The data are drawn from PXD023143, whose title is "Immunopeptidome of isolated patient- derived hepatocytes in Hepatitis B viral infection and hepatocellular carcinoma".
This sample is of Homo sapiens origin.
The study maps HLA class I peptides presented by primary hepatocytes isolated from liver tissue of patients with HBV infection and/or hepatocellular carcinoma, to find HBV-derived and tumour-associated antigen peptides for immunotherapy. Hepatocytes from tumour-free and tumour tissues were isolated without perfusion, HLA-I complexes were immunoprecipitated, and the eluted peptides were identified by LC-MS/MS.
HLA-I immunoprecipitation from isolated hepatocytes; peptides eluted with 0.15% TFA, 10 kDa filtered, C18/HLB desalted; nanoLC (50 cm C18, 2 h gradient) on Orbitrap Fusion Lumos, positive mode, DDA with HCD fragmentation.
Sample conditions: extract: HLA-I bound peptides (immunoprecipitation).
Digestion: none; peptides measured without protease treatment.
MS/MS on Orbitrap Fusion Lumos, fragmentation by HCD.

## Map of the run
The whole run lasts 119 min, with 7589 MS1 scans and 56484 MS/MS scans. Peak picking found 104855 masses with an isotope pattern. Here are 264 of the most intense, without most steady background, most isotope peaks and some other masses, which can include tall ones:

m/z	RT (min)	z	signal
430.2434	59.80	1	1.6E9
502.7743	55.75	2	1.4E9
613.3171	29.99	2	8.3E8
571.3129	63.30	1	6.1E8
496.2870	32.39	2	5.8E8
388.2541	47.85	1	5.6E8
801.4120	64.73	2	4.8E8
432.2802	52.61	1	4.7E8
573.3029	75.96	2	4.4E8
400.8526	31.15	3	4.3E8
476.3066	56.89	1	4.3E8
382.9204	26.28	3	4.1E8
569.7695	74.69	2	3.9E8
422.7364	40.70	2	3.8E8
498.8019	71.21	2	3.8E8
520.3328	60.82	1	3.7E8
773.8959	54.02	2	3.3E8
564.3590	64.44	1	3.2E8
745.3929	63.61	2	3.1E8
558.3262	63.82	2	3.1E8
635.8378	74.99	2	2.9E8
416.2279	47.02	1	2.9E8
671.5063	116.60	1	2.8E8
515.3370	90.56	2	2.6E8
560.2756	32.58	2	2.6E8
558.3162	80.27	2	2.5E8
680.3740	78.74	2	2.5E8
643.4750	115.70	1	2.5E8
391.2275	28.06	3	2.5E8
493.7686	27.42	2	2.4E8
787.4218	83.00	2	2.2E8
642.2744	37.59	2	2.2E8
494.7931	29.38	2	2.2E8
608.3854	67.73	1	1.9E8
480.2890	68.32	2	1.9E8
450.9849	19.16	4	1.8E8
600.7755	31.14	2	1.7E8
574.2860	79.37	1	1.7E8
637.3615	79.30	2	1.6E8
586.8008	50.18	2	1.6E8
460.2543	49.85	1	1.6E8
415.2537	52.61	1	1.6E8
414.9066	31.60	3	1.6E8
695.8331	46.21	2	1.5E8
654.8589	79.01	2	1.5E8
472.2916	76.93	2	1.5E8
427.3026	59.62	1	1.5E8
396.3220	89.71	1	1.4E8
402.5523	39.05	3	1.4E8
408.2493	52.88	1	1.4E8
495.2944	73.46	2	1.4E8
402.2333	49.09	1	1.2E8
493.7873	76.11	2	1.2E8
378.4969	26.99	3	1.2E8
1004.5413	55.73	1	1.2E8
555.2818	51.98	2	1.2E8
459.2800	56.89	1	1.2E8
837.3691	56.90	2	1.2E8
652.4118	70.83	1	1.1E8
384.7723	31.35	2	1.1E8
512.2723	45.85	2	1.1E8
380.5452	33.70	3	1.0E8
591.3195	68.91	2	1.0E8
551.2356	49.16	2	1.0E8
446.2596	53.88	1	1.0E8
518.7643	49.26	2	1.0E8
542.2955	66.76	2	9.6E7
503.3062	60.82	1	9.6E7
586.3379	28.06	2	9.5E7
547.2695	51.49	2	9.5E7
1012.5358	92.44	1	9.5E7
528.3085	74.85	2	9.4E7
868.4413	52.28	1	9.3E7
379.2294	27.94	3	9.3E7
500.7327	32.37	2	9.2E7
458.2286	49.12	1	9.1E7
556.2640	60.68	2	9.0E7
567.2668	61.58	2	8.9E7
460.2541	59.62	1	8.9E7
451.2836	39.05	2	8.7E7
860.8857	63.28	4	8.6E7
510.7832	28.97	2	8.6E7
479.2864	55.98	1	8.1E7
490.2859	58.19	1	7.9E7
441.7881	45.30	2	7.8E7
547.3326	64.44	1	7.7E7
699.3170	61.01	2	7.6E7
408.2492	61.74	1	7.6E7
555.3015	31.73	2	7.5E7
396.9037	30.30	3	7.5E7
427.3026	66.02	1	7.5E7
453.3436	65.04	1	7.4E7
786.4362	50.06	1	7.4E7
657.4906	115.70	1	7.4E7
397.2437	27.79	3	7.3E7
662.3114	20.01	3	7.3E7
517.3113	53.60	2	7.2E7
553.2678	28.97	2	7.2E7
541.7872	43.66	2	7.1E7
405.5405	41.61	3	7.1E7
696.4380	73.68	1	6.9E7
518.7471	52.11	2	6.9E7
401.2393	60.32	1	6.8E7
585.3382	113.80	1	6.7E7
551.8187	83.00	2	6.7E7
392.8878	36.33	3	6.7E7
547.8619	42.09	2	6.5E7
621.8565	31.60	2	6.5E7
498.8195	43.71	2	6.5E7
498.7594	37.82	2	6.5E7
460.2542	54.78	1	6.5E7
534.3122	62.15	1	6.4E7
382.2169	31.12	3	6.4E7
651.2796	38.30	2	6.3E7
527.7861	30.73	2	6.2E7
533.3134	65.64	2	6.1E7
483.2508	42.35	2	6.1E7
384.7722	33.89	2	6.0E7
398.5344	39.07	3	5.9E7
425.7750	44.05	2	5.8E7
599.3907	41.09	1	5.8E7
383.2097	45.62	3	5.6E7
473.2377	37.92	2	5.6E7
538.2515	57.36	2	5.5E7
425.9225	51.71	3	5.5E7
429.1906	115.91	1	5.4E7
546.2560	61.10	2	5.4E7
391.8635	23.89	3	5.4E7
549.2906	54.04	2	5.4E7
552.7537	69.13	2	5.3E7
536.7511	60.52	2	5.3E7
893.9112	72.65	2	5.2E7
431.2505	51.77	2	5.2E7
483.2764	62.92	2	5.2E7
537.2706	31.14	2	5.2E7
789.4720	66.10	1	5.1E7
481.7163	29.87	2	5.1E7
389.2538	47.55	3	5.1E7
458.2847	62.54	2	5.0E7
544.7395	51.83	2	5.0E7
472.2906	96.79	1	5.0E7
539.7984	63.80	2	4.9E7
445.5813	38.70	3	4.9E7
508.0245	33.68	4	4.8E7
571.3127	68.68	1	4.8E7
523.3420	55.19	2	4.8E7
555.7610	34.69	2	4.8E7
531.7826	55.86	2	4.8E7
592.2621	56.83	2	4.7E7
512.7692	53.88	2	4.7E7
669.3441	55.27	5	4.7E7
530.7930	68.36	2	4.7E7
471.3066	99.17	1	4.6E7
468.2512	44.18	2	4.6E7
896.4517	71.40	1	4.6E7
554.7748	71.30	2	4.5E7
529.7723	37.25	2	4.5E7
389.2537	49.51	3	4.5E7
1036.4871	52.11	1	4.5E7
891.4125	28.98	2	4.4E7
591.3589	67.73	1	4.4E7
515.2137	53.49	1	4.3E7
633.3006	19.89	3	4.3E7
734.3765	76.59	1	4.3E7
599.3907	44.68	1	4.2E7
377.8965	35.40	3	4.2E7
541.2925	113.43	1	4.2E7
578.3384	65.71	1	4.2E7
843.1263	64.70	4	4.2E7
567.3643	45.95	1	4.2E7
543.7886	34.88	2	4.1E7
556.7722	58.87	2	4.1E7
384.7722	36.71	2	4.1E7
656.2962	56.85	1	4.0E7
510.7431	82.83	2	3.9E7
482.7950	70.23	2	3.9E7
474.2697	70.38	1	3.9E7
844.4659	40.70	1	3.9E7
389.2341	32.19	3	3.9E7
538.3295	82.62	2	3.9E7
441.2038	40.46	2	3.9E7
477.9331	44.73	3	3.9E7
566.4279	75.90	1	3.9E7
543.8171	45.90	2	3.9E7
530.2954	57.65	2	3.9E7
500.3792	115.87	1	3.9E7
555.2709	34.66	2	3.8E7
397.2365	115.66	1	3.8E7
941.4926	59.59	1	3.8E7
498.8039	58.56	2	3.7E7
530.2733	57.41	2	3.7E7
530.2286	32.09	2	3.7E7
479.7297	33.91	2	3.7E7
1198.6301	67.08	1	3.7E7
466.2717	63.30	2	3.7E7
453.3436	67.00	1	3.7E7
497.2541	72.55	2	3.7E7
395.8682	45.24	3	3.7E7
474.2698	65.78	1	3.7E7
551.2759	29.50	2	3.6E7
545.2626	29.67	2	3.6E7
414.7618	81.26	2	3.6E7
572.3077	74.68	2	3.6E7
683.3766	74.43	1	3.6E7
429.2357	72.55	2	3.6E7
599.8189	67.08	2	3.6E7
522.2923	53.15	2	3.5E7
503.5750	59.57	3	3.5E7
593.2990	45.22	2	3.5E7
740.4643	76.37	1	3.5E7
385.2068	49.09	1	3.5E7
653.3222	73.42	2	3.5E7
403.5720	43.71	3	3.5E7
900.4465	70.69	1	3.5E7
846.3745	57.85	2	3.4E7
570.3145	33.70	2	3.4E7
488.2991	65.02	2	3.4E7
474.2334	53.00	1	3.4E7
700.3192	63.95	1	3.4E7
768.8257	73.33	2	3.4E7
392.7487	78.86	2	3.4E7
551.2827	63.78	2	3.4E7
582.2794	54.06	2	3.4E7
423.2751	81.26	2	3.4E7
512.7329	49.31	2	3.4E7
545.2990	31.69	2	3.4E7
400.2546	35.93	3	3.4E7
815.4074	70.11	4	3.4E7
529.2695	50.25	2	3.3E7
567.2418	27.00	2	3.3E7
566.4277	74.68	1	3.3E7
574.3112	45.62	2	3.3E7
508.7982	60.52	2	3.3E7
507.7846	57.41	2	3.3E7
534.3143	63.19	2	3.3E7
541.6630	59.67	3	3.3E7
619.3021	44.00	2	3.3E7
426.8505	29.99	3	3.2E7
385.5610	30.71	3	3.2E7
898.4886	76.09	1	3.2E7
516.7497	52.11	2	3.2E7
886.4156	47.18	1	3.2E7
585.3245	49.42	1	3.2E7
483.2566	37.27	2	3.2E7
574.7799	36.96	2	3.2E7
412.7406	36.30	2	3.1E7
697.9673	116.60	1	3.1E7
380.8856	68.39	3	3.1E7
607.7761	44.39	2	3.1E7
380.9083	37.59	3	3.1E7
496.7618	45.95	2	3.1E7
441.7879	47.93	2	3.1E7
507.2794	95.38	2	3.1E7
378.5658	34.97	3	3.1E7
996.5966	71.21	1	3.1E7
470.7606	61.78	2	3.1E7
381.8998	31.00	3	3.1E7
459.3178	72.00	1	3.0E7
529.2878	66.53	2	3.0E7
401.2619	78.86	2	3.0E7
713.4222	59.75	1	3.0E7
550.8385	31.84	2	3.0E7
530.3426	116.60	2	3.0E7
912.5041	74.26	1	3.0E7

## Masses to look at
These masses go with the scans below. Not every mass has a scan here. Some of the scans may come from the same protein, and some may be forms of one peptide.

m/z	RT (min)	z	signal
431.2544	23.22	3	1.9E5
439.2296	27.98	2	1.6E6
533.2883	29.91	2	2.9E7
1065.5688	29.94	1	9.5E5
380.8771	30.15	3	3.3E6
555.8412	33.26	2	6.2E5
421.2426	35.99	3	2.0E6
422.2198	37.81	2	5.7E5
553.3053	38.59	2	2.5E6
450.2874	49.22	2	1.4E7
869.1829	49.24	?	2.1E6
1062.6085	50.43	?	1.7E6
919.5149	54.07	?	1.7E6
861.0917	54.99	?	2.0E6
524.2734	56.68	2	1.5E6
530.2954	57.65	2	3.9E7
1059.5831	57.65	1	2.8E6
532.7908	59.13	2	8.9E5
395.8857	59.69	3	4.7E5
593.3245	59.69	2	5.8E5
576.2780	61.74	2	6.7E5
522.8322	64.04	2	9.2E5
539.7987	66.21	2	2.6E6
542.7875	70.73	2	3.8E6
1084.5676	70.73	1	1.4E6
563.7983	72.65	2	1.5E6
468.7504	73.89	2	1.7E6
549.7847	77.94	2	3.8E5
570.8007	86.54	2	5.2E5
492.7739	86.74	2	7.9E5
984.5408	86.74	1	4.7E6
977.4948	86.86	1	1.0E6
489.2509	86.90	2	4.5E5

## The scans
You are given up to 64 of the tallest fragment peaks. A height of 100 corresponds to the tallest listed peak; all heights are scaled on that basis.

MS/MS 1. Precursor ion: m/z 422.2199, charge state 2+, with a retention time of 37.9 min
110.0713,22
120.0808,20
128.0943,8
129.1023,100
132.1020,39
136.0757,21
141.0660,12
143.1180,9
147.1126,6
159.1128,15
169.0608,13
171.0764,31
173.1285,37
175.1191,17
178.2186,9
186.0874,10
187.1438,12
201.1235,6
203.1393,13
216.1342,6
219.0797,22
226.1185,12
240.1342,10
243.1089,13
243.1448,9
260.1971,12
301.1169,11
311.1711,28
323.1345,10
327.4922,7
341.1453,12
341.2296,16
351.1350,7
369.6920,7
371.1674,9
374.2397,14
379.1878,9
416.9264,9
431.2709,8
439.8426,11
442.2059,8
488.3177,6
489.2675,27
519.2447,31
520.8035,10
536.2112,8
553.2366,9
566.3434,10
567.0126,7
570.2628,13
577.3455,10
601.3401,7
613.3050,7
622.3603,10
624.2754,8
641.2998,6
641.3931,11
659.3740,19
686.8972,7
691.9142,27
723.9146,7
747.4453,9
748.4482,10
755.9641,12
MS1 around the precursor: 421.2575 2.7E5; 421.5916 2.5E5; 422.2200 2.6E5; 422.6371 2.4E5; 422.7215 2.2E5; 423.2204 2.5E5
ID: NQQAGAAAL
Chance of being right: 90%
Also possible: n/a
Protein: Anaphase-promoting complex subunit 4 (ANAPC4, Q9UJX5)
Ion assignments: y(1) = 132.1020, y(2) = 203.1393, b(2) = 243.1089, b(3) = 371.1674, b(4) = 442.2059, b(6)-NH3 = 553.2366, b(6) = 570.2628, a(7) = 613.3050, b(7)-NH3 = 624.2754, b(7) = 641.2998

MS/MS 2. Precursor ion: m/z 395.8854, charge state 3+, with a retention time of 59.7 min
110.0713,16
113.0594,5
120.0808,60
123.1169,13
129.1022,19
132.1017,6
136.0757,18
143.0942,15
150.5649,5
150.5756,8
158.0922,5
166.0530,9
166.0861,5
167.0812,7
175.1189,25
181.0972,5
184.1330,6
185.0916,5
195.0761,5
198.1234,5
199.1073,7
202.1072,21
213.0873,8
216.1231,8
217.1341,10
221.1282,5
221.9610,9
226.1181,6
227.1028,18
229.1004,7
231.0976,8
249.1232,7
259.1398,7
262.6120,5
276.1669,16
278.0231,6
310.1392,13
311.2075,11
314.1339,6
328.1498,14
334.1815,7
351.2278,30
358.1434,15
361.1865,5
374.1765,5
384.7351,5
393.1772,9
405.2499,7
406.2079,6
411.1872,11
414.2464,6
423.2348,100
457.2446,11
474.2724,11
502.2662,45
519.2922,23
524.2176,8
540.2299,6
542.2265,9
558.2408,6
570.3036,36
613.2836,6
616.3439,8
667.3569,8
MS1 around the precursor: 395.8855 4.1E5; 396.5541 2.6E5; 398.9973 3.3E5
ID: KYLNPFFTR
Chance of being right: 99%
Also possible: n/a
Protein: Sodium/hydrogen exchanger 8 (SLC9A8, Q9Y2E8)
Ion assignments: immonium F = 120.0808, immonium Y = 136.0757, y(1)-NH3 = 158.0922, y(1) = 175.1189, FT-CO internal = 221.1282, FT internal = 249.1232, y(2)-NH3 = 259.1398, y(2) = 276.1669, y(5)++ = 334.1815, b(3) = 405.2499, y(3)-NH3 = 406.2079, y(3) = 423.2348, b(4)-NH3 = 502.2662, b(4) = 519.2922, y(4) = 570.3036, b(5) = 616.3439, y(5) = 667.3569

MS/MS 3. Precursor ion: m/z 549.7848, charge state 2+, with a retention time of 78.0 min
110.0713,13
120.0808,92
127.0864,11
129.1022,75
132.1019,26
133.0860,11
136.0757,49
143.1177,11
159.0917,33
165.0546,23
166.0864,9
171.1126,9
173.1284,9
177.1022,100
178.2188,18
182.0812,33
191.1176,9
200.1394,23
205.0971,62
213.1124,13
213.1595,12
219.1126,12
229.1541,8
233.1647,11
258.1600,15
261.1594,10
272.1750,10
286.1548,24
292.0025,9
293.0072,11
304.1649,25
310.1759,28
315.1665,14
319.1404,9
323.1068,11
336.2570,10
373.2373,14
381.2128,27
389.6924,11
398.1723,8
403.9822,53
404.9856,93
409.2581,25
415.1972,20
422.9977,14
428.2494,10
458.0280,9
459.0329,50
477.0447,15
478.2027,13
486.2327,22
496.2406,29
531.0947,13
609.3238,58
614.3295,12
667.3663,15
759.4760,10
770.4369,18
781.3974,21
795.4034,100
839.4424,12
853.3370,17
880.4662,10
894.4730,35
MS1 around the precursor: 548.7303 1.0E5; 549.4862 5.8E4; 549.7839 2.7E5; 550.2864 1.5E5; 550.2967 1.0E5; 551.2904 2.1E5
ID: GFVWLDAKY
Chance of being right: 99%
Also possible: n/a
Protein: Sodium/hydrogen exchanger 8 (SLC9A8, Q9Y2E8)
Ion assignments: immonium F = 120.0808, immonium Y = 136.0757, immonium W = 159.0917, a(2) = 177.1022, y(1) = 182.0812, AK internal = 200.1394, b(2) = 205.0971, b(3)-H2O = 286.1548, b(3) = 304.1649, y(2) = 310.1759, DAK internal = 315.1665, y(3) = 381.2128, y(6)-NH3++ = 389.6924, WLD internal = 415.1972, LDAK internal = 428.2494, WLDA internal = 486.2327, y(4) = 496.2406, y(5) = 609.3238, y(6) = 795.4034, y(7) = 894.4730

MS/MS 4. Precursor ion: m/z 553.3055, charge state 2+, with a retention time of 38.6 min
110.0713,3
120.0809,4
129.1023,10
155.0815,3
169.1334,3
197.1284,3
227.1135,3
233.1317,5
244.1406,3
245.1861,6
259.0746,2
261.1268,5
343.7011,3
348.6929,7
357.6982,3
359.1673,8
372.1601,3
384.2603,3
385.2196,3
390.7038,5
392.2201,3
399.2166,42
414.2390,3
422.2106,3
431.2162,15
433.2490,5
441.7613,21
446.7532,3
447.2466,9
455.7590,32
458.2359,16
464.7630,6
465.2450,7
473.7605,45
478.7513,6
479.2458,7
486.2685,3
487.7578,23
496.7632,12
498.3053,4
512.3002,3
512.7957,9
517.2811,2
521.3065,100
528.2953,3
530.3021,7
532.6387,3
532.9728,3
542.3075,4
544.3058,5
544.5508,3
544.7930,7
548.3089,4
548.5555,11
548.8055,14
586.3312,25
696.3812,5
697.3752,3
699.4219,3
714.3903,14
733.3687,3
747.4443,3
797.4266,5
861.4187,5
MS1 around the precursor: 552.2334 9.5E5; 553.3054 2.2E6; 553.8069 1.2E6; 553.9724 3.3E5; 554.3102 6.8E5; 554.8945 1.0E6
ID: SRDVKQM(+15.99)LL
Chance of being right: 99%
Also possible: n/a
Protein: Polyadenylate-binding protein-interacting protein 1 (PAIP1, Q9H074)
Ion assignments: b(2)-NH3 = 227.1135, b(2) = 244.1406, y(2) = 245.1861, b(6)-H2O++ = 348.6929, b(6)++ = 357.6982, b(3) = 359.1673, y(3) = 392.2201, b(7)-H2O++ = 422.2106, b(7)++ = 431.2162, b(4) = 458.2359, b(8)-H2O++ = 478.7513, b(8)-NH3++ = 479.2458, b(8)++ = 487.7578, KQM(+15.99)L internal = 517.2811, precursor-CH4SO++ = 521.3065, precursor-H2O++ = 544.3058, precursor-NH3++ = 544.7930, b(5) = 586.3312, b(6)-H2O = 696.3812, b(6) = 714.3903, y(6) = 747.4443, b(7)-CH4SO = 797.4266, b(7) = 861.4187

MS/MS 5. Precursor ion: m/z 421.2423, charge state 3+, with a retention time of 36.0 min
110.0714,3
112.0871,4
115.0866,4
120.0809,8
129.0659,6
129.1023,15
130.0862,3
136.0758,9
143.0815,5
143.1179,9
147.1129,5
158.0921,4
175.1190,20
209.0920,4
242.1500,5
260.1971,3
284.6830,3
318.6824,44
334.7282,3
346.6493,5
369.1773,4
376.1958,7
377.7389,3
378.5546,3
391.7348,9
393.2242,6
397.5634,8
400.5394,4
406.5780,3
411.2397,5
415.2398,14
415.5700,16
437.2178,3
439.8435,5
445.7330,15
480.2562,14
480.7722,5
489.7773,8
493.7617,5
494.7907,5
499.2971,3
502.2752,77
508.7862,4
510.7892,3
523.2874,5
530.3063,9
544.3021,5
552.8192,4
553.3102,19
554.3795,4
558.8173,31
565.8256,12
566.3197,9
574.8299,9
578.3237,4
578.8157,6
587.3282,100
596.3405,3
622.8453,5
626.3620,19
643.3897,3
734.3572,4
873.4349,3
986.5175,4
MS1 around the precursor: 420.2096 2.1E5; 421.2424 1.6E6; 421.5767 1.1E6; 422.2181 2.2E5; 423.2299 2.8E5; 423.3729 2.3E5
ID: AGILRDRSFAR
Chance of being right: 99%
Also possible: n/a
Protein: Peroxisomal multifunctional enzyme type 2 (HSD17B4, P51659)
Ion assignments: immonium R-NH3 = 112.0871, immonium F = 120.0809, b(2) = 129.0659, y(1)-NH3 = 158.0921, y(1) = 175.1190, b(3) = 242.1500, y(5)++ = 318.6824, y(6)++ = 376.1958, y(9)+++ = 378.5546, b(7)++ = 391.7348, y(3) = 393.2242, y(10)+++ = 397.5634, precursor-H2O+++ = 415.2398, precursor-NH3+++ = 415.5700, y(7)-NH3++ = 445.7330, y(4) = 480.2562, y(8)-NH3++ = 502.2752, b(9)++ = 508.7862, y(8)++ = 510.7892, b(10)++ = 544.3021, y(9)-NH3++ = 558.8173, y(10)-NH3++ = 587.3282, b(6) = 626.3620, y(6)-NH3 = 734.3572

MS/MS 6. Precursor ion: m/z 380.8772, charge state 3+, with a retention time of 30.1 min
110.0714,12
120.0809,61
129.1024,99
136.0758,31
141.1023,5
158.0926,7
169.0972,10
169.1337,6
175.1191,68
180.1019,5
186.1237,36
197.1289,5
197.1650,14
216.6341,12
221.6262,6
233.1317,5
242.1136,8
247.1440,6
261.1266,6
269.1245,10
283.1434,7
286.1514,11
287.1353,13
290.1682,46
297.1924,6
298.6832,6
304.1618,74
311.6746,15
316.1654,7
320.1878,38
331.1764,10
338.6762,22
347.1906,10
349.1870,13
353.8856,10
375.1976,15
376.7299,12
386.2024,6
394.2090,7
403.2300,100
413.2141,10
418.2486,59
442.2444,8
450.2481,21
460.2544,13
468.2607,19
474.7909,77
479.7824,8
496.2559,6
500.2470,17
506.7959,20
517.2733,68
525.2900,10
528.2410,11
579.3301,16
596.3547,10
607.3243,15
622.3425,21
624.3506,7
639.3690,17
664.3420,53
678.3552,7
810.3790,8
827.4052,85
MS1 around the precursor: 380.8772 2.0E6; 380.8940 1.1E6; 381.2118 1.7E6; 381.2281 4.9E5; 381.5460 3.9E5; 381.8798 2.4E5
ID: KGKYFNVER
Chance of being right: 99%
Also possible: n/a
Protein: Anaphase-promoting complex subunit 4 (ANAPC4, Q9UJX5)
Ion assignments: immonium F = 120.0809, immonium Y = 136.0758, y(1)-NH3 = 158.0926, b(2)-NH3 = 169.0972, y(1) = 175.1191, b(2) = 186.1237, y(2)-H2O = 286.1514, y(2)-NH3 = 287.1353, b(3)-NH3 = 297.1924, y(2) = 304.1618, GKY internal = 349.1870, precursor-NH3+++ = 375.1976, y(3)-NH3 = 386.2024, y(3) = 403.2300, b(4)-NH3 = 460.2544, GKYF internal = 496.2559, y(4)-NH3 = 500.2470, y(4) = 517.2733, a(5) = 596.3547, b(5)-NH3 = 607.3243, b(5) = 624.3506, y(5) = 664.3420, y(6)-NH3 = 810.3790, y(6) = 827.4052

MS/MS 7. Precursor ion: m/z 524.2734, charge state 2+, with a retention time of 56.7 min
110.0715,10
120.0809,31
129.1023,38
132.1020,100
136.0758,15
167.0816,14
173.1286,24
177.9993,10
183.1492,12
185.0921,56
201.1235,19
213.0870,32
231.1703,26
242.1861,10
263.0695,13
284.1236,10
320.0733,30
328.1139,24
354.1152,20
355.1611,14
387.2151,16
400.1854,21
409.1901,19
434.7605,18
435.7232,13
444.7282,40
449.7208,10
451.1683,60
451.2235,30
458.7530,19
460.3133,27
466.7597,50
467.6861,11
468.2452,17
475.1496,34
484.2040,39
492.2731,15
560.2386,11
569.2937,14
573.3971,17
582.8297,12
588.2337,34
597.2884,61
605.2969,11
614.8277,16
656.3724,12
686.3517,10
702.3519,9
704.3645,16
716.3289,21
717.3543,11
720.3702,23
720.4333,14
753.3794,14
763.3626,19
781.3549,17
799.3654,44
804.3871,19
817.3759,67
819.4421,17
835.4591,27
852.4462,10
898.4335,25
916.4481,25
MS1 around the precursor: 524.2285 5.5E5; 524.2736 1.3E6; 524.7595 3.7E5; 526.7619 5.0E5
ID: DPDM(+15.99)IKTVL
Chance of being right: 99%
Also possible: n/a
Protein: Cytochrome P450 3A4 (CYP3A4, P08684) (or a close relative)
Ion assignments: y(1) = 132.1020, TV-CO internal = 173.1286, a(2) = 185.0921, TV internal = 201.1235, b(2) = 213.0870, y(2) = 231.1703, IK internal = 242.1861, DM(+15.99) internal = 263.0695, b(3) = 328.1139, b(7)-H2O++ = 400.1854, b(7)++ = 409.1901, y(8)-CH4SO++ = 434.7605, b(8)-H2O++ = 449.7208, y(4) = 460.3133, y(8)++ = 466.7597, b(4) = 475.1496, precursor-CH4SO++ = 492.2731, a(5) = 560.2386, y(5) = 573.3971, b(5) = 588.2337, PDM(+15.99)IKT internal = 702.3519, b(6) = 716.3289, y(6) = 720.4333, b(7)-CH4SO = 753.3794, b(7)-H2O = 799.3654, b(7) = 817.3759, y(7) = 835.4591, b(8)-CH4SO = 852.4462, b(8)-H2O = 898.4335, b(8) = 916.4481

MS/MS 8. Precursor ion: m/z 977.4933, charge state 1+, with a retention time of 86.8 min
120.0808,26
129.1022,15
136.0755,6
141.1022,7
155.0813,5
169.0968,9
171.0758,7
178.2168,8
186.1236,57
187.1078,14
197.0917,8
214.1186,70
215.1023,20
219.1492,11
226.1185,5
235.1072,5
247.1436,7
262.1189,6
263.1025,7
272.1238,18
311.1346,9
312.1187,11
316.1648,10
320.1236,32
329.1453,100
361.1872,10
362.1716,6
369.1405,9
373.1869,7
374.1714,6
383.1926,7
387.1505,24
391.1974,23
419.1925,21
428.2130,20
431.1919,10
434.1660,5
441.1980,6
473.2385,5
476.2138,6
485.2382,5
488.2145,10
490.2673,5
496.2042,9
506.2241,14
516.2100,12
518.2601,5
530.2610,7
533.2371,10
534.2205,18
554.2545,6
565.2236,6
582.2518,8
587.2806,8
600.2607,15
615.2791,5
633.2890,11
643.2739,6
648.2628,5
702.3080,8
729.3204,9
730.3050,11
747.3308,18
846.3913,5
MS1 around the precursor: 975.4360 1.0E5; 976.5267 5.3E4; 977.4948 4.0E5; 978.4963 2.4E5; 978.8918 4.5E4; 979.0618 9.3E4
ID: NVDVGDFVL
Chance of being right: 99%
Also possible: n/a
Protein: Phosphatidylinositol 4-phosphate 3-kinase C2 domain-containing subunit beta (PIK3C2B, O00750)
Ion assignments: immonium F = 120.0808, a(2) = 186.1236, VD-CO internal = 187.1078, b(2) = 214.1186, VD internal = 215.1023, FV-CO internal = 219.1492, DF-CO internal = 235.1072, FV internal = 247.1436, DF internal = 263.1025, DVG internal = 272.1238, GDF internal = 320.1236, b(3) = 329.1453, DFV internal = 362.1716, DVGD internal = 387.1505, VGDF internal = 419.1925, b(4) = 428.2130, b(5) = 485.2382, b(6)-H2O = 582.2518, b(6) = 600.2607, b(7)-H2O = 729.3204, b(7)-NH3 = 730.3050, b(7) = 747.3308, b(8) = 846.3913

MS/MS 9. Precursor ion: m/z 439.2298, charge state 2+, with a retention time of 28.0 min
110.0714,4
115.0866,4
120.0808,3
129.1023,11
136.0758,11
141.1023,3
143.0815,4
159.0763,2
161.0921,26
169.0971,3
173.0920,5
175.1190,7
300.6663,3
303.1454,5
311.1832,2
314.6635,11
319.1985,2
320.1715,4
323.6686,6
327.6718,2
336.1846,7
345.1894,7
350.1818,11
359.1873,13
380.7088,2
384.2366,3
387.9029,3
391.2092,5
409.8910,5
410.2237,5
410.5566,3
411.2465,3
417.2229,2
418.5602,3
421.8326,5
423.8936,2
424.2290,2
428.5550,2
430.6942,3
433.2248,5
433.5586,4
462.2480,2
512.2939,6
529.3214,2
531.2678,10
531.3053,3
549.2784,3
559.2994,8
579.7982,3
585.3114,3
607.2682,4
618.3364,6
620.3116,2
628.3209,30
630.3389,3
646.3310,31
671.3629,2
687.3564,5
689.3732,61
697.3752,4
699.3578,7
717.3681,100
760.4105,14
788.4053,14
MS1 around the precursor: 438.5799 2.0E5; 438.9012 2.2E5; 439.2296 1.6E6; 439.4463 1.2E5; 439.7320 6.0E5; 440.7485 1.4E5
ID: YRAPASAAA
Chance of being right: 99%
Also possible: n/a
Protein: Ubiquitin-like modifier-activating enzyme 7 (UBA7, P41226)
Ion assignments: immonium Y = 136.0758, AP-CO internal = 141.1023, y(2)-H2O = 143.0815, AS internal = 159.0763, y(2) = 161.0921, AP internal = 169.0971, b(2)-NH3 = 303.1454, b(6)-H2O++ = 314.6635, b(2) = 320.1715, b(6)++ = 323.6686, b(7)-H2O++ = 350.1818, b(7)++ = 359.1873, b(3) = 391.2092, a(5) = 531.3053, b(5) = 559.2994, a(6) = 618.3364, b(6)-H2O = 628.3209, b(6) = 646.3310, a(7) = 689.3732, b(7)-H2O = 699.3578, b(7) = 717.3681, a(8) = 760.4105, b(8) = 788.4053

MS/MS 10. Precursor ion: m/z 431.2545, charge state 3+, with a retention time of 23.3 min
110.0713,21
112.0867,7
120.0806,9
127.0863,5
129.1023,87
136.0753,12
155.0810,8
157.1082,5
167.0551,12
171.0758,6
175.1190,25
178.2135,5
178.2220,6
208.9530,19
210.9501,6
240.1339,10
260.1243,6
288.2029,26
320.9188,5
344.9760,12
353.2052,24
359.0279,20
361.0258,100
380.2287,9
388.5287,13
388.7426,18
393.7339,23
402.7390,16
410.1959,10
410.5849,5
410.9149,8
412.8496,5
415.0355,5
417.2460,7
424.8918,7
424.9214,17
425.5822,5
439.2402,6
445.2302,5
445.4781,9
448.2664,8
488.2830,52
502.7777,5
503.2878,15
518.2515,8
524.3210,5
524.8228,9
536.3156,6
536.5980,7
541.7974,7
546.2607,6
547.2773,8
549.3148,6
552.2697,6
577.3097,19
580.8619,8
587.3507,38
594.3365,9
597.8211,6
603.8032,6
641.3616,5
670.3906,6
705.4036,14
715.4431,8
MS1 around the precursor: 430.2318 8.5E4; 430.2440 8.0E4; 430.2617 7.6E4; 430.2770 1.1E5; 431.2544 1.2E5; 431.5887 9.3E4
ID: RYKEKVAELR
Chance of being right: 99%
Also possible: n/a
Protein: Histone acetyltransferase KAT7 (KAT7, O95251)
Ion assignments: immonium R-NH3 = 112.0867, immonium Y = 136.0753, y(1)-H2O = 157.1082, y(1) = 175.1190, y(2) = 288.2029, b(5)++ = 353.2052, b(6)-H2O++ = 393.7339, b(6)++ = 402.7390, y(3) = 417.2460, precursor-NH3+++ = 425.5822, b(3) = 448.2664, y(4) = 488.2830, b(8)++ = 502.7777, a(4) = 549.3148, b(4) = 577.3097, y(5) = 587.3507, b(5) = 705.4036, y(6) = 715.4431

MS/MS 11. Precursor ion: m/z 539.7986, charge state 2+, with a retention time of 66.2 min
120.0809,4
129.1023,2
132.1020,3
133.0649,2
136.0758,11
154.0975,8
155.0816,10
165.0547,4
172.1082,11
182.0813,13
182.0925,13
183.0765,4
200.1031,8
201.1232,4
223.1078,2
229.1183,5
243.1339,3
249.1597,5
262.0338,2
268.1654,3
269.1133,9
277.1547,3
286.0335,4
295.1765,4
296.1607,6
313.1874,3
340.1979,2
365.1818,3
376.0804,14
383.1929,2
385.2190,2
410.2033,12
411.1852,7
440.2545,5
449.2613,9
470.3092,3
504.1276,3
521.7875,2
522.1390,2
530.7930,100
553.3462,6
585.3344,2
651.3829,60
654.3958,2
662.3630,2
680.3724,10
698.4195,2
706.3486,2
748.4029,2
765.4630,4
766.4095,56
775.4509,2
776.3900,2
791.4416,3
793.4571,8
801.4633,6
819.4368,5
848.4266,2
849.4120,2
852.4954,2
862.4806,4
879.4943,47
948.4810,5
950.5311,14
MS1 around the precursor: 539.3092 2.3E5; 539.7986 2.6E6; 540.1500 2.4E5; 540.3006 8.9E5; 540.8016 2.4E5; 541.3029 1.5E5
ID: QALDIRLSY
Chance of being right: 99%
Also possible: n/a
Protein: Intermembrane lipid transfer protein VPS13D (VPS13D, Q5THJ4)
Ion assignments: immonium Y = 136.0758, a(2) = 172.1082, y(1) = 182.0813, b(2)-H2O = 182.0925, b(2)-NH3 = 183.0765, b(2) = 200.1031, LS internal = 201.1232, LD internal = 229.1183, y(2) = 269.1133, b(3)-H2O = 295.1765, b(3)-NH3 = 296.1607, b(3) = 313.1874, b(6)-H2O++ = 340.1979, DIR internal = 385.2190, b(4)-H2O = 410.2033, b(4)-NH3 = 411.1852, y(7)++ = 440.2545, b(8)++ = 449.2613, IRLS internal = 470.3092, precursor-H2O++ = 530.7930, y(5) = 651.3829, b(6)-NH3 = 680.3724, y(6)-H2O = 748.4029, y(6) = 766.4095, b(7)-NH3 = 793.4571, y(7) = 879.4943, y(8) = 950.5311

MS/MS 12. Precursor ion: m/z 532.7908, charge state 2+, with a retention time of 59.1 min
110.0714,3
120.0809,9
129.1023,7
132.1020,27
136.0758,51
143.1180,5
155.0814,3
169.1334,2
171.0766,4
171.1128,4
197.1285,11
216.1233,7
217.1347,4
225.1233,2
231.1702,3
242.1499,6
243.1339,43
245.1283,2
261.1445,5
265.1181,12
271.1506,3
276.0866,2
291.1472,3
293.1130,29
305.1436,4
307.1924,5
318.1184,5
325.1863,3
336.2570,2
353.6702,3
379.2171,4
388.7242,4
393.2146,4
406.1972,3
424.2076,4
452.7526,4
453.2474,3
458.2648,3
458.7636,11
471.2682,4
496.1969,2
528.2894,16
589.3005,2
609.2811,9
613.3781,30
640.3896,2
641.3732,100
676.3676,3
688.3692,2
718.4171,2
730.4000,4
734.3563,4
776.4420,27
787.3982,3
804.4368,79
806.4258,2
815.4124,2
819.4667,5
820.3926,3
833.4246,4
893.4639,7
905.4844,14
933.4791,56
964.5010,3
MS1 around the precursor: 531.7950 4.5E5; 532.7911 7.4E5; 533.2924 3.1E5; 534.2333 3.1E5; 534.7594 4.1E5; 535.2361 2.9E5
ID: NRVTGIYEL
Chance of being right: 99%
Also possible: n/a
Protein: Kinesin-like protein KIF1B (KIF1B, O60333)
Ion assignments: y(1) = 132.1020, immonium Y = 136.0758, GI-CO internal = 143.1180, GI internal = 171.1128, y(2)-H2O = 243.1339, y(2) = 261.1445, YE-CO internal = 265.1181, b(2) = 271.1506, YE internal = 293.1130, y(3)-H2O = 406.1972, y(3) = 424.2076, b(4) = 471.2682, b(5) = 528.2894, a(6) = 613.3781, b(6) = 641.3732, a(7) = 776.4420, b(7) = 804.4368, a(8) = 905.4844, b(8) = 933.4791

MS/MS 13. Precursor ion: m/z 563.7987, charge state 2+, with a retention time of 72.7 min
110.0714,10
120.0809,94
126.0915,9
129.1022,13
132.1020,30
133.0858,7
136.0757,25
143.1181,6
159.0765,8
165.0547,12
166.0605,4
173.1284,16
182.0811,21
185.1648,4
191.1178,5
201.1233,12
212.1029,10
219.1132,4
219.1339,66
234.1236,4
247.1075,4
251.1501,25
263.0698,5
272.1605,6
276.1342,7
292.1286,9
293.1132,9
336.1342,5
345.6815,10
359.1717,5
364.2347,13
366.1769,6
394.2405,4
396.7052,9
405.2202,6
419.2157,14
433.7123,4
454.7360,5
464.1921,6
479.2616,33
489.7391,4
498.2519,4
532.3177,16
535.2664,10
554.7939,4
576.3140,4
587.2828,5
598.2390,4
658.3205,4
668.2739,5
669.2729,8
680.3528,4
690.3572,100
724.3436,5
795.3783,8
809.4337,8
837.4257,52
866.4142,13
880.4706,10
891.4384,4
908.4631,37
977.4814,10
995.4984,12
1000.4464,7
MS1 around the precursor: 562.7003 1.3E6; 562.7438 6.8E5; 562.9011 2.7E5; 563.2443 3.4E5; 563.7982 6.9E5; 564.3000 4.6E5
ID: LHIDPNFASL
Chance of being right: 99%
Also possible: n/a
Protein: Peroxisomal multifunctional enzyme type 2 (HSD17B4, P51659)
Ion assignments: immonium H = 110.0714, immonium F = 120.0809, y(1) = 132.1020, AS internal = 159.0765, FA-CO internal = 191.1178, y(2)-H2O = 201.1233, PN internal = 212.1029, FA internal = 219.1132, y(2) = 219.1339, b(2) = 251.1501, y(3)-H2O = 272.1605, b(6)++ = 345.6815, PNF internal = 359.1717, b(3) = 364.2347, HID internal = 366.1769, b(7)++ = 419.2157, b(8)++ = 454.7360, b(4) = 479.2616, b(9)-NH3++ = 489.7391, b(9)++ = 498.2519, precursor-H2O++ = 554.7939, b(5) = 576.3140, b(6) = 690.3572, a(7) = 809.4337, b(7) = 837.4257, a(8) = 880.4706, b(8)-NH3 = 891.4384, b(8) = 908.4631, b(9)-H2O = 977.4814, b(9) = 995.4984

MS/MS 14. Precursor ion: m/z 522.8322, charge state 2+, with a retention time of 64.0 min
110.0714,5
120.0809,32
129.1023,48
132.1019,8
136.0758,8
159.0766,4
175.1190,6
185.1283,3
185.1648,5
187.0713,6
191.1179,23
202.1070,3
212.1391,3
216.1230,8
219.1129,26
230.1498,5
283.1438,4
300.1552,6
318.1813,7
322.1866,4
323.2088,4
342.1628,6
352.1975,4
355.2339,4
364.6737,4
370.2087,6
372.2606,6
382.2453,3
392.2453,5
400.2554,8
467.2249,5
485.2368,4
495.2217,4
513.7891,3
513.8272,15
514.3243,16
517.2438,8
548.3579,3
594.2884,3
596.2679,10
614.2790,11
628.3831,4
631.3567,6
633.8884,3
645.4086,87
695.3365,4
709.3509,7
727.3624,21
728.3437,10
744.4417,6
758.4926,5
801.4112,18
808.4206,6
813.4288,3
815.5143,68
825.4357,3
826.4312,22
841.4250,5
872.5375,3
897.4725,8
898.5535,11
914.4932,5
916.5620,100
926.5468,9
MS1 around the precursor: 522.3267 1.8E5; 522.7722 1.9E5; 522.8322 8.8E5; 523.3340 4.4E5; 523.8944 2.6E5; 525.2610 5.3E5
ID: KTGLPLIFR
Chance of being right: 99%
Also possible: n/a
Protein: Intermembrane lipid transfer protein VPS13D (VPS13D, Q5THJ4)
Ion assignments: immonium F = 120.0809, TG internal = 159.0766, y(1) = 175.1190, b(2)-H2O = 212.1391, b(2) = 230.1498, y(2) = 322.1866, y(5)++ = 323.2088, a(4) = 372.2606, b(4)-H2O = 382.2453, b(4) = 400.2554, precursor-H2O++ = 513.8272, precursor-NH3++ = 514.3243, y(4) = 548.3579, y(5)-NH3 = 628.3831, y(5) = 645.4086, y(6) = 758.4926, y(7) = 815.5143, y(8)-H2O = 898.5535, y(8) = 916.5620
Likely interfering peptide: FAVLEDHTL (2+, m/z 522.77): y(1) = 132.1019, b(2) = 219.1129, b(3) = 318.1813, y(3) = 370.2087, y(4) = 485.2368, y(5) = 614.2790, y(6) = 727.3624, y(7) = 826.4312, y(8) = 897.4725

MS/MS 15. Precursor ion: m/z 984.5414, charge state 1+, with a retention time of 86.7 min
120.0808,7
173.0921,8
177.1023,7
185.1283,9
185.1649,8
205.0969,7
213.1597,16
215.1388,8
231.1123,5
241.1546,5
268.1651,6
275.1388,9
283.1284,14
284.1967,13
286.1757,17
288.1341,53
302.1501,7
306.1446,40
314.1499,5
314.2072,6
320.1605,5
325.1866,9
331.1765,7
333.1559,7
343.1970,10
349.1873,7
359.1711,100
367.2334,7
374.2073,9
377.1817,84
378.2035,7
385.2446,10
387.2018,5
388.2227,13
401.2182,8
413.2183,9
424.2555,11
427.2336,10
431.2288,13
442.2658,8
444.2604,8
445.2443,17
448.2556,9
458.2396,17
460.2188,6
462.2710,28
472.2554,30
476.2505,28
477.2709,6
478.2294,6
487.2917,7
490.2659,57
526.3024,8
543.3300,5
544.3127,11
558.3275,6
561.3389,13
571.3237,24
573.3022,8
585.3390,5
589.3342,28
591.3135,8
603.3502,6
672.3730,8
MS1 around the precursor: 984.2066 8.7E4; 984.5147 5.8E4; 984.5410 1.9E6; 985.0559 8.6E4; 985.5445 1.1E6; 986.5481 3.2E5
ID: GFTAIVLTY
Chance of being right: 99%
Also possible: n/a
Protein: Exostosin-2 (EXT2, Q93063)
Ion assignments: immonium F = 120.0808, TA internal = 173.0921, a(2) = 177.1023, AI internal = 185.1283, IV-CO internal = 185.1649, b(2) = 205.0969, IV internal = 213.1597, LT internal = 215.1388, TAI-H2O internal = 268.1651, y(2) = 283.1284, AIV internal = 284.1967, TAI internal = 286.1757, FTA-H2O internal = 302.1501, b(3) = 306.1446, VLT internal = 314.2072, FTA internal = 320.1605, a(4) = 349.1873, b(4)-H2O = 359.1711, b(4) = 377.1817, y(3)-H2O = 378.2035, TAIV internal = 385.2446, a(5) = 462.2710, b(5)-H2O = 472.2554, y(4)-H2O = 477.2709, b(5) = 490.2659, a(6) = 561.3389, b(6)-H2O = 571.3237, b(6) = 589.3342

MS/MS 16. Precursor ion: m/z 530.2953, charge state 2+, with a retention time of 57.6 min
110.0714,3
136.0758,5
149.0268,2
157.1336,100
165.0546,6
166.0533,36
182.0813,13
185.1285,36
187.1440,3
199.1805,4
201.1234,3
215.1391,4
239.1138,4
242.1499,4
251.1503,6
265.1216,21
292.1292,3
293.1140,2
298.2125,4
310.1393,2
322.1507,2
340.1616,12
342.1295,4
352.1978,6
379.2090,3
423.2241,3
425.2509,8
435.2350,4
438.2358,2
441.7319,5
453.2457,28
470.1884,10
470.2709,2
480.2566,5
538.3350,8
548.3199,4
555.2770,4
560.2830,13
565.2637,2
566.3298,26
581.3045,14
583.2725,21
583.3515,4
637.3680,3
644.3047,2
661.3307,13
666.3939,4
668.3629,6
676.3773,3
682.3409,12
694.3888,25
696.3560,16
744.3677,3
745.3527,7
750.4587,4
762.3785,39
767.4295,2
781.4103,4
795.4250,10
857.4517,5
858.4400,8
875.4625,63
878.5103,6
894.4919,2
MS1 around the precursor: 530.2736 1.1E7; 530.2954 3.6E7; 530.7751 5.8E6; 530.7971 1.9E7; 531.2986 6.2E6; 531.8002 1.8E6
ID: AIITTHLQY
Chance of being right: 99%
Also possible: n/a
Protein: BLOC-1-related complex subunit 7 (BORCS7, Q96B45)
Ion assignments: immonium H = 110.0714, immonium Y = 136.0758, a(2) = 157.1336, y(1) = 182.0813, b(2) = 185.1285, IT-CO internal = 187.1440, IT internal = 215.1391, TH internal = 239.1138, LQ internal = 242.1499, HL internal = 251.1503, y(2)-H2O = 292.1292, y(2)-NH3 = 293.1140, b(3) = 298.2125, y(2) = 310.1393, TTH-H2O internal = 322.1507, TTH internal = 340.1616, THL internal = 352.1978, HLQ internal = 379.2090, y(3) = 423.2241, y(7)++ = 438.2358, ITTH internal = 453.2457, THLQ internal = 480.2566, y(4) = 560.2830, b(6) = 637.3680, y(5)-NH3 = 644.3047, y(5) = 661.3307, y(6)-H2O = 744.3677, y(6)-NH3 = 745.3527, b(7) = 750.4587, y(6) = 762.3785, y(7)-H2O = 857.4517, y(7)-NH3 = 858.4400, y(7) = 875.4625, b(8) = 878.5103
Likely interfering peptide: IPDEQIVVM(+15.99) (2+, m/z 530.27): y(1) = 166.0533, y(2) = 265.1216, b(5) = 583.2725, b(6) = 696.3560, b(7) = 795.4250, b(8) = 894.4919

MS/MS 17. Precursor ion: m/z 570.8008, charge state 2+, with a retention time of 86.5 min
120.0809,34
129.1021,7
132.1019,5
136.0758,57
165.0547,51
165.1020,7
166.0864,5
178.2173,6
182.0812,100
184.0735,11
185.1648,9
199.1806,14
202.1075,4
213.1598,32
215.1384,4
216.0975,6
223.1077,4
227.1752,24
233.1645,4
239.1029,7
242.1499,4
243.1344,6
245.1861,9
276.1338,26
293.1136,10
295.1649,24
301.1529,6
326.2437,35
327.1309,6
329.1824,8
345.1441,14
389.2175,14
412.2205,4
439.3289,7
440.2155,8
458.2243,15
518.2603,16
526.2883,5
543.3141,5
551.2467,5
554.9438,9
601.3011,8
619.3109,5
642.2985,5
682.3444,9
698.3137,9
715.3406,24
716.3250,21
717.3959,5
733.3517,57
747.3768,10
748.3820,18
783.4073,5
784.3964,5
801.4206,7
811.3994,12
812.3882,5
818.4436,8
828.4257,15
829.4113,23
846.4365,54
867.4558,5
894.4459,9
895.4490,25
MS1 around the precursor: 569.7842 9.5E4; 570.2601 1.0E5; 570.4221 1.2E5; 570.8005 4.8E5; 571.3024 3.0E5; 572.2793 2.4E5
ID: FQLETNLLY
Chance of being right: 99%
Also possible: n/a
Protein: Anaphase-promoting complex subunit 4 (ANAPC4, Q9UJX5)
Ion assignments: immonium F = 120.0809, immonium Y = 136.0758, y(1) = 182.0812, LL-CO internal = 199.1806, LE-CO internal = 215.1384, TN internal = 216.0975, LL internal = 227.1752, QL internal = 242.1499, LE internal = 243.1344, b(2) = 276.1338, y(2) = 295.1649, TNL internal = 329.1824, b(3) = 389.2175, LETN internal = 458.2243, b(4) = 518.2603, b(5)-H2O = 601.3011, b(5) = 619.3109, b(6)-H2O = 715.3406, b(6)-NH3 = 716.3250, b(6) = 733.3517, a(7) = 818.4436, b(7)-H2O = 828.4257, b(7)-NH3 = 829.4113, b(7) = 846.4365

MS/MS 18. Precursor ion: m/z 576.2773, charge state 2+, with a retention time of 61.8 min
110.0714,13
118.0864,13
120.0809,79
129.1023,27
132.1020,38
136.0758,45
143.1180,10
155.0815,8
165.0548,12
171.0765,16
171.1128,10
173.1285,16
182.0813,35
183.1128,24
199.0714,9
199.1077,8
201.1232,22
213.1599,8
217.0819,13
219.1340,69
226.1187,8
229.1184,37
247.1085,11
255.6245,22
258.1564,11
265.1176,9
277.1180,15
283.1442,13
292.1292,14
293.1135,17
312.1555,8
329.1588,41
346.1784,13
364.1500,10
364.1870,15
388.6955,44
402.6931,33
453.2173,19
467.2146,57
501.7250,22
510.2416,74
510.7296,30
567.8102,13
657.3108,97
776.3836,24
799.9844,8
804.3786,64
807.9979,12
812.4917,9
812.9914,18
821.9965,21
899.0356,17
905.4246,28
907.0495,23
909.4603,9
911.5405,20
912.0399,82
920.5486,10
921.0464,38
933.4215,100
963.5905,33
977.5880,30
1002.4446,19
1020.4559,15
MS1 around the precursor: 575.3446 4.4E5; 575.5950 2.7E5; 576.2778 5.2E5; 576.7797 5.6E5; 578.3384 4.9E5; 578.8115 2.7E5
ID: TRHDFFESL
Chance of being right: 99%
Also possible: n/a
Protein: Intermembrane lipid transfer protein VPS13D (VPS13D, Q5THJ4)
Ion assignments: immonium H = 110.0714, immonium F = 120.0809, y(1) = 132.1020, ES-H2O internal = 199.0714, y(2)-H2O = 201.1232, ES internal = 217.0819, y(2) = 219.1340, b(4)-NH3++ = 247.1085, b(4)++ = 255.6245, b(2) = 258.1564, FE internal = 277.1180, b(5)++ = 329.1588, FES internal = 364.1500, b(6)++ = 402.6931, b(7)++ = 467.2146, b(8)-H2O++ = 501.7250, b(4) = 510.2416, b(8)++ = 510.7296, b(5) = 657.3108, a(6) = 776.3836, b(6) = 804.3786, a(7) = 905.4246, b(7) = 933.4215, b(8)-H2O = 1002.4446, b(8) = 1020.4559

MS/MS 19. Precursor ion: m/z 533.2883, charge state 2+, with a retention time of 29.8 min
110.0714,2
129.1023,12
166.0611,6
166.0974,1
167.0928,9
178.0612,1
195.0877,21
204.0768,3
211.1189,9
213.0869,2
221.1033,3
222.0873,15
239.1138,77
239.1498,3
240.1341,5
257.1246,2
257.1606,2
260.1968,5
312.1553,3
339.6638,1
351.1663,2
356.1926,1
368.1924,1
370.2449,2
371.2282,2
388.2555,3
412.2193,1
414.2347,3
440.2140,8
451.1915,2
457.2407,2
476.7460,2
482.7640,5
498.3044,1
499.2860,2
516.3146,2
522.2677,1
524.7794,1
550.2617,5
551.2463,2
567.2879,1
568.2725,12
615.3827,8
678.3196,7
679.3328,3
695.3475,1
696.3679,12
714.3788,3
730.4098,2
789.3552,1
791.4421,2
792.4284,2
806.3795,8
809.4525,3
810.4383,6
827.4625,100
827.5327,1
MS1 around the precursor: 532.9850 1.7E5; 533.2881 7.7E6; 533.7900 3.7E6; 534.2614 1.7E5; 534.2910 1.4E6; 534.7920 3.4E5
ID: THPDVQQKL
Chance of being right: 99%
Also possible: n/a
Protein: Cytochrome P450 3A4 (CYP3A4, P08684) (or a close relative)
Ion assignments: immonium H = 110.0714, a(2) = 211.1189, PD internal = 213.0869, b(2)-H2O = 221.1033, b(2) = 239.1138, QQ internal = 257.1246, QK internal = 257.1606, y(2) = 260.1968, PDV internal = 312.1553, b(6)++ = 339.6638, VQQ internal = 356.1926, y(3)-H2O = 370.2449, y(3)-NH3 = 371.2282, y(3) = 388.2555, y(7)++ = 414.2347, PDVQ internal = 440.2140, b(4) = 451.1915, y(8)++ = 482.7640, y(4)-H2O = 498.3044, y(4)-NH3 = 499.2860, y(4) = 516.3146, a(5) = 522.2677, precursor-NH3++ = 524.7794, b(5) = 550.2617, PDVQQ internal = 568.2725, y(5) = 615.3827, b(6) = 678.3196, PDVQQK internal = 696.3679, y(6) = 730.4098, b(7)-NH3 = 789.3552, b(7) = 806.3795, y(7)-H2O = 809.4525, y(7)-NH3 = 810.4383, y(7) = 827.4625

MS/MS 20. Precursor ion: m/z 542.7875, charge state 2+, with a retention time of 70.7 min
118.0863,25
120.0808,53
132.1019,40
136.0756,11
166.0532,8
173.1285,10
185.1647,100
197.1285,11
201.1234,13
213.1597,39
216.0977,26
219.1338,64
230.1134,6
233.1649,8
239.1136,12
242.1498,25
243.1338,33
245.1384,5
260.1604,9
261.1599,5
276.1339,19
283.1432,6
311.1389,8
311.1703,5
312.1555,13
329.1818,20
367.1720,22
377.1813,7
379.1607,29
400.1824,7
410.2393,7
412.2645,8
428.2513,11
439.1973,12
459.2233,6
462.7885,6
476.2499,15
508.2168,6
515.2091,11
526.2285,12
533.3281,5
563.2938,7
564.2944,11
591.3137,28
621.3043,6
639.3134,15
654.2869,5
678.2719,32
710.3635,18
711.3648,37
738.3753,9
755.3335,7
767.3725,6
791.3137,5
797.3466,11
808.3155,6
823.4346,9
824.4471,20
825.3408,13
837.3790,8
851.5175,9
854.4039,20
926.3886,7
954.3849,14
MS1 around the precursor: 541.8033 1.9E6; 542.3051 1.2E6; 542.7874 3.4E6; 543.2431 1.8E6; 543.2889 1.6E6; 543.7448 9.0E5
ID: LVSQYFQTV
Chance of being right: 99%
Also possible: n/a
Protein: Apolipoprotein A-II (APOA2, P02652)
Ion assignments: y(1) = 118.0863, immonium F = 120.0808, immonium Y = 136.0756, a(2) = 185.1647, y(2)-H2O = 201.1234, b(2) = 213.1597, SQ internal = 216.0977, y(2) = 219.1338, QT internal = 230.1134, FQ internal = 276.1339, YF-CO internal = 283.1432, YF internal = 311.1389, y(3)-H2O = 329.1818, FQT internal = 377.1813, SQY internal = 379.1607, b(4)-H2O = 410.2393, b(4) = 428.2513, QYF internal = 439.1973, y(4)-H2O = 476.2499, SQYF internal = 526.2285, b(5) = 591.3137, y(5)-H2O = 639.3134, b(6) = 738.3753, y(6)-H2O = 767.3725, y(7)-H2O = 854.4039

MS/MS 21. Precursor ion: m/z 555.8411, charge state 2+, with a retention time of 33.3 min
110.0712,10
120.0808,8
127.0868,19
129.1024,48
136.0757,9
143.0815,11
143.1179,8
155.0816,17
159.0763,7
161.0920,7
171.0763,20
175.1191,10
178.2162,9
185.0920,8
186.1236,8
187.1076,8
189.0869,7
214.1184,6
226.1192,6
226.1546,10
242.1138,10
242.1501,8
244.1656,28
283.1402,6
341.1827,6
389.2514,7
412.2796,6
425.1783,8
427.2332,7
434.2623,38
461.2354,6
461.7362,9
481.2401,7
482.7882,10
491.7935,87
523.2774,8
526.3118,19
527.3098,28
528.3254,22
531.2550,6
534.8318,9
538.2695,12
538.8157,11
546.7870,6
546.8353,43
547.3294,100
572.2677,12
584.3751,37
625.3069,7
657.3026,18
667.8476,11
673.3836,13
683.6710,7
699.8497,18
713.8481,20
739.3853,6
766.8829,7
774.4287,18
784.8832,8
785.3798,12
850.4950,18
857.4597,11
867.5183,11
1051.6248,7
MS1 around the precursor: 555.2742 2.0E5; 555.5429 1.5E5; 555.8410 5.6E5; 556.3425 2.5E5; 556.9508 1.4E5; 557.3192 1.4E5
ID: RVRDLLNPK
Chance of being right: 55%
Also possible: another sequence or form (45%)
Protein: Kinesin-like protein KIF1B (KIF1B, O60333) (or a close relative), if the peptide is right
Ion assignments: y(1)-H2O = 129.1024, y(2)-H2O = 226.1546, y(2) = 244.1656, y(3)-NH3 = 341.1827, b(3) = 412.2796, b(7)++ = 434.2623, b(8)++ = 482.7882, b(4) = 527.3098, precursor-H2O++ = 546.8353, precursor-NH3++ = 547.3294, y(5) = 584.3751, b(7)-NH3 = 850.4950, b(7) = 867.5183

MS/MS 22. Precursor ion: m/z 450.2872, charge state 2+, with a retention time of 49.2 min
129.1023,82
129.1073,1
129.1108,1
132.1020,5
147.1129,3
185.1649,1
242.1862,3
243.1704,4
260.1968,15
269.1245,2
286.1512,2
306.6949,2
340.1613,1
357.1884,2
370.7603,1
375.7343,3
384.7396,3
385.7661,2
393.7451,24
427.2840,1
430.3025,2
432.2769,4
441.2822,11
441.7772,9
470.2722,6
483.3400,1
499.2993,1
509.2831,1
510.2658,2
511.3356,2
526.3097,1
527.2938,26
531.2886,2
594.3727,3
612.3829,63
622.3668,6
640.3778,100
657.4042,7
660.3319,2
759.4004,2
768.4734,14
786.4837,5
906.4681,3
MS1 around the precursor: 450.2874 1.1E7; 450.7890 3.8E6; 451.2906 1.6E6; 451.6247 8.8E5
ID: ERAIGLKL
Chance of being right: 99%
Also possible: n/a
Protein: Endothelial differentiation-related factor 1 (EDF1, O60869)
Ion assignments: y(1) = 132.1020, y(2)-H2O = 242.1862, y(2)-NH3 = 243.1704, y(2) = 260.1968, b(2)-NH3 = 269.1245, b(2) = 286.1512, b(3)-NH3 = 340.1613, b(3) = 357.1884, b(7)-H2O++ = 375.7343, b(7)++ = 384.7396, y(7)++ = 385.7661, y(4) = 430.3025, precursor-H2O++ = 441.2822, precursor-NH3++ = 441.7772, b(4) = 470.2722, a(5) = 499.2993, b(5)-H2O = 509.2831, b(5)-NH3 = 510.2658, b(5) = 527.2938, a(6) = 612.3829, b(6)-H2O = 622.3668, b(6) = 640.3778, b(7) = 768.4734

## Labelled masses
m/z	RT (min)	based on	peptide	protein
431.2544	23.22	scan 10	RYKEKVAELR	KAT7
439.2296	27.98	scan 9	YRAPASAAA	UBA7
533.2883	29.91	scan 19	THPDVQQKL	CYP3A4 (or a close relative)
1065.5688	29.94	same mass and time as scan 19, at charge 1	THPDVQQKL	CYP3A4 (or a close relative)
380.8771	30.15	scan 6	KGKYFNVER	ANAPC4
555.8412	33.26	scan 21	RVRDLLNPK (uncertain)	KIF1B (or a close relative), if the peptide is right
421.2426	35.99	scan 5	AGILRDRSFAR	HSD17B4
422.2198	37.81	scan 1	NQQAGAAAL	ANAPC4
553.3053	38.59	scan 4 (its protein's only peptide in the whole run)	SRDVKQM(+15.99)LL	PAIP1 (rests on one peptide)
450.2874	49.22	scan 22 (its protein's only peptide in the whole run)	ERAIGLKL	EDF1 (rests on one peptide)
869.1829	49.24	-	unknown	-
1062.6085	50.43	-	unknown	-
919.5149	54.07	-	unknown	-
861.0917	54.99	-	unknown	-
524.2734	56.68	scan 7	DPDM(+15.99)IKTVL	CYP3A4 (or a close relative)
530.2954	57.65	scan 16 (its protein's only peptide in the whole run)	AIITTHLQY	BORCS7 (rests on one peptide)
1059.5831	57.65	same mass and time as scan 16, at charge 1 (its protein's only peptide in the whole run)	AIITTHLQY	BORCS7 (rests on one peptide)
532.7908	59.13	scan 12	NRVTGIYEL	KIF1B
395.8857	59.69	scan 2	KYLNPFFTR	SLC9A8
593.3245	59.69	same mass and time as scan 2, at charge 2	KYLNPFFTR	SLC9A8
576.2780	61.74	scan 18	TRHDFFESL	VPS13D
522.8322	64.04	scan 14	KTGLPLIFR	VPS13D
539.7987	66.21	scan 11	QALDIRLSY	VPS13D
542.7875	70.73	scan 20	LVSQYFQTV	APOA2
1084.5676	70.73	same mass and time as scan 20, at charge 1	LVSQYFQTV	APOA2
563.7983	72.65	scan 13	LHIDPNFASL	HSD17B4
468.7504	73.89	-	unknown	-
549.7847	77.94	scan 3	GFVWLDAKY	SLC9A8
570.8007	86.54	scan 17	FQLETNLLY	ANAPC4
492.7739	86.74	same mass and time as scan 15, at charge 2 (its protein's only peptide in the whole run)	GFTAIVLTY	EXT2 (rests on one peptide)
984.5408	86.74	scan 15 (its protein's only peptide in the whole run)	GFTAIVLTY	EXT2 (rests on one peptide)
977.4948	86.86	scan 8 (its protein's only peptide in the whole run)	NVDVGDFVL	PIK3C2B (rests on one peptide)
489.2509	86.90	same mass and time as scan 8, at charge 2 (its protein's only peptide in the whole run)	NVDVGDFVL	PIK3C2B (rests on one peptide)

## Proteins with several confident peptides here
- Scans 1, 6 and 17: 3 peptides of Anaphase-promoting complex subunit 4 (ANAPC4, Q9UJX5). These scans cover residues 234-242, 466-474 and 783-791 of its 808 residues.
- Scans 2 and 3: 2 peptides of Sodium/hydrogen exchanger 8 (SLC9A8, Q9Y2E8). These scans cover residues 526-541 of its 581 residues.
- Scans 5 and 13: 2 peptides of Peroxisomal multifunctional enzyme type 2 (HSD17B4, P51659). These scans cover residues 100-110 and 514-523 of its 736 residues.
- Scans 7 and 19: 2 peptides of Cytochrome P450 3A4 (CYP3A4, P08684). These scans cover residues 86-94 and 323-331 of its 503 residues. Each could also come from a close relative.
- Scans 11, 14 and 18: 3 peptides of Intermembrane lipid transfer protein VPS13D (VPS13D, Q5THJ4). These scans cover residues 1471-1479, 2572-2580 and 3289-3297 of its 4388 residues.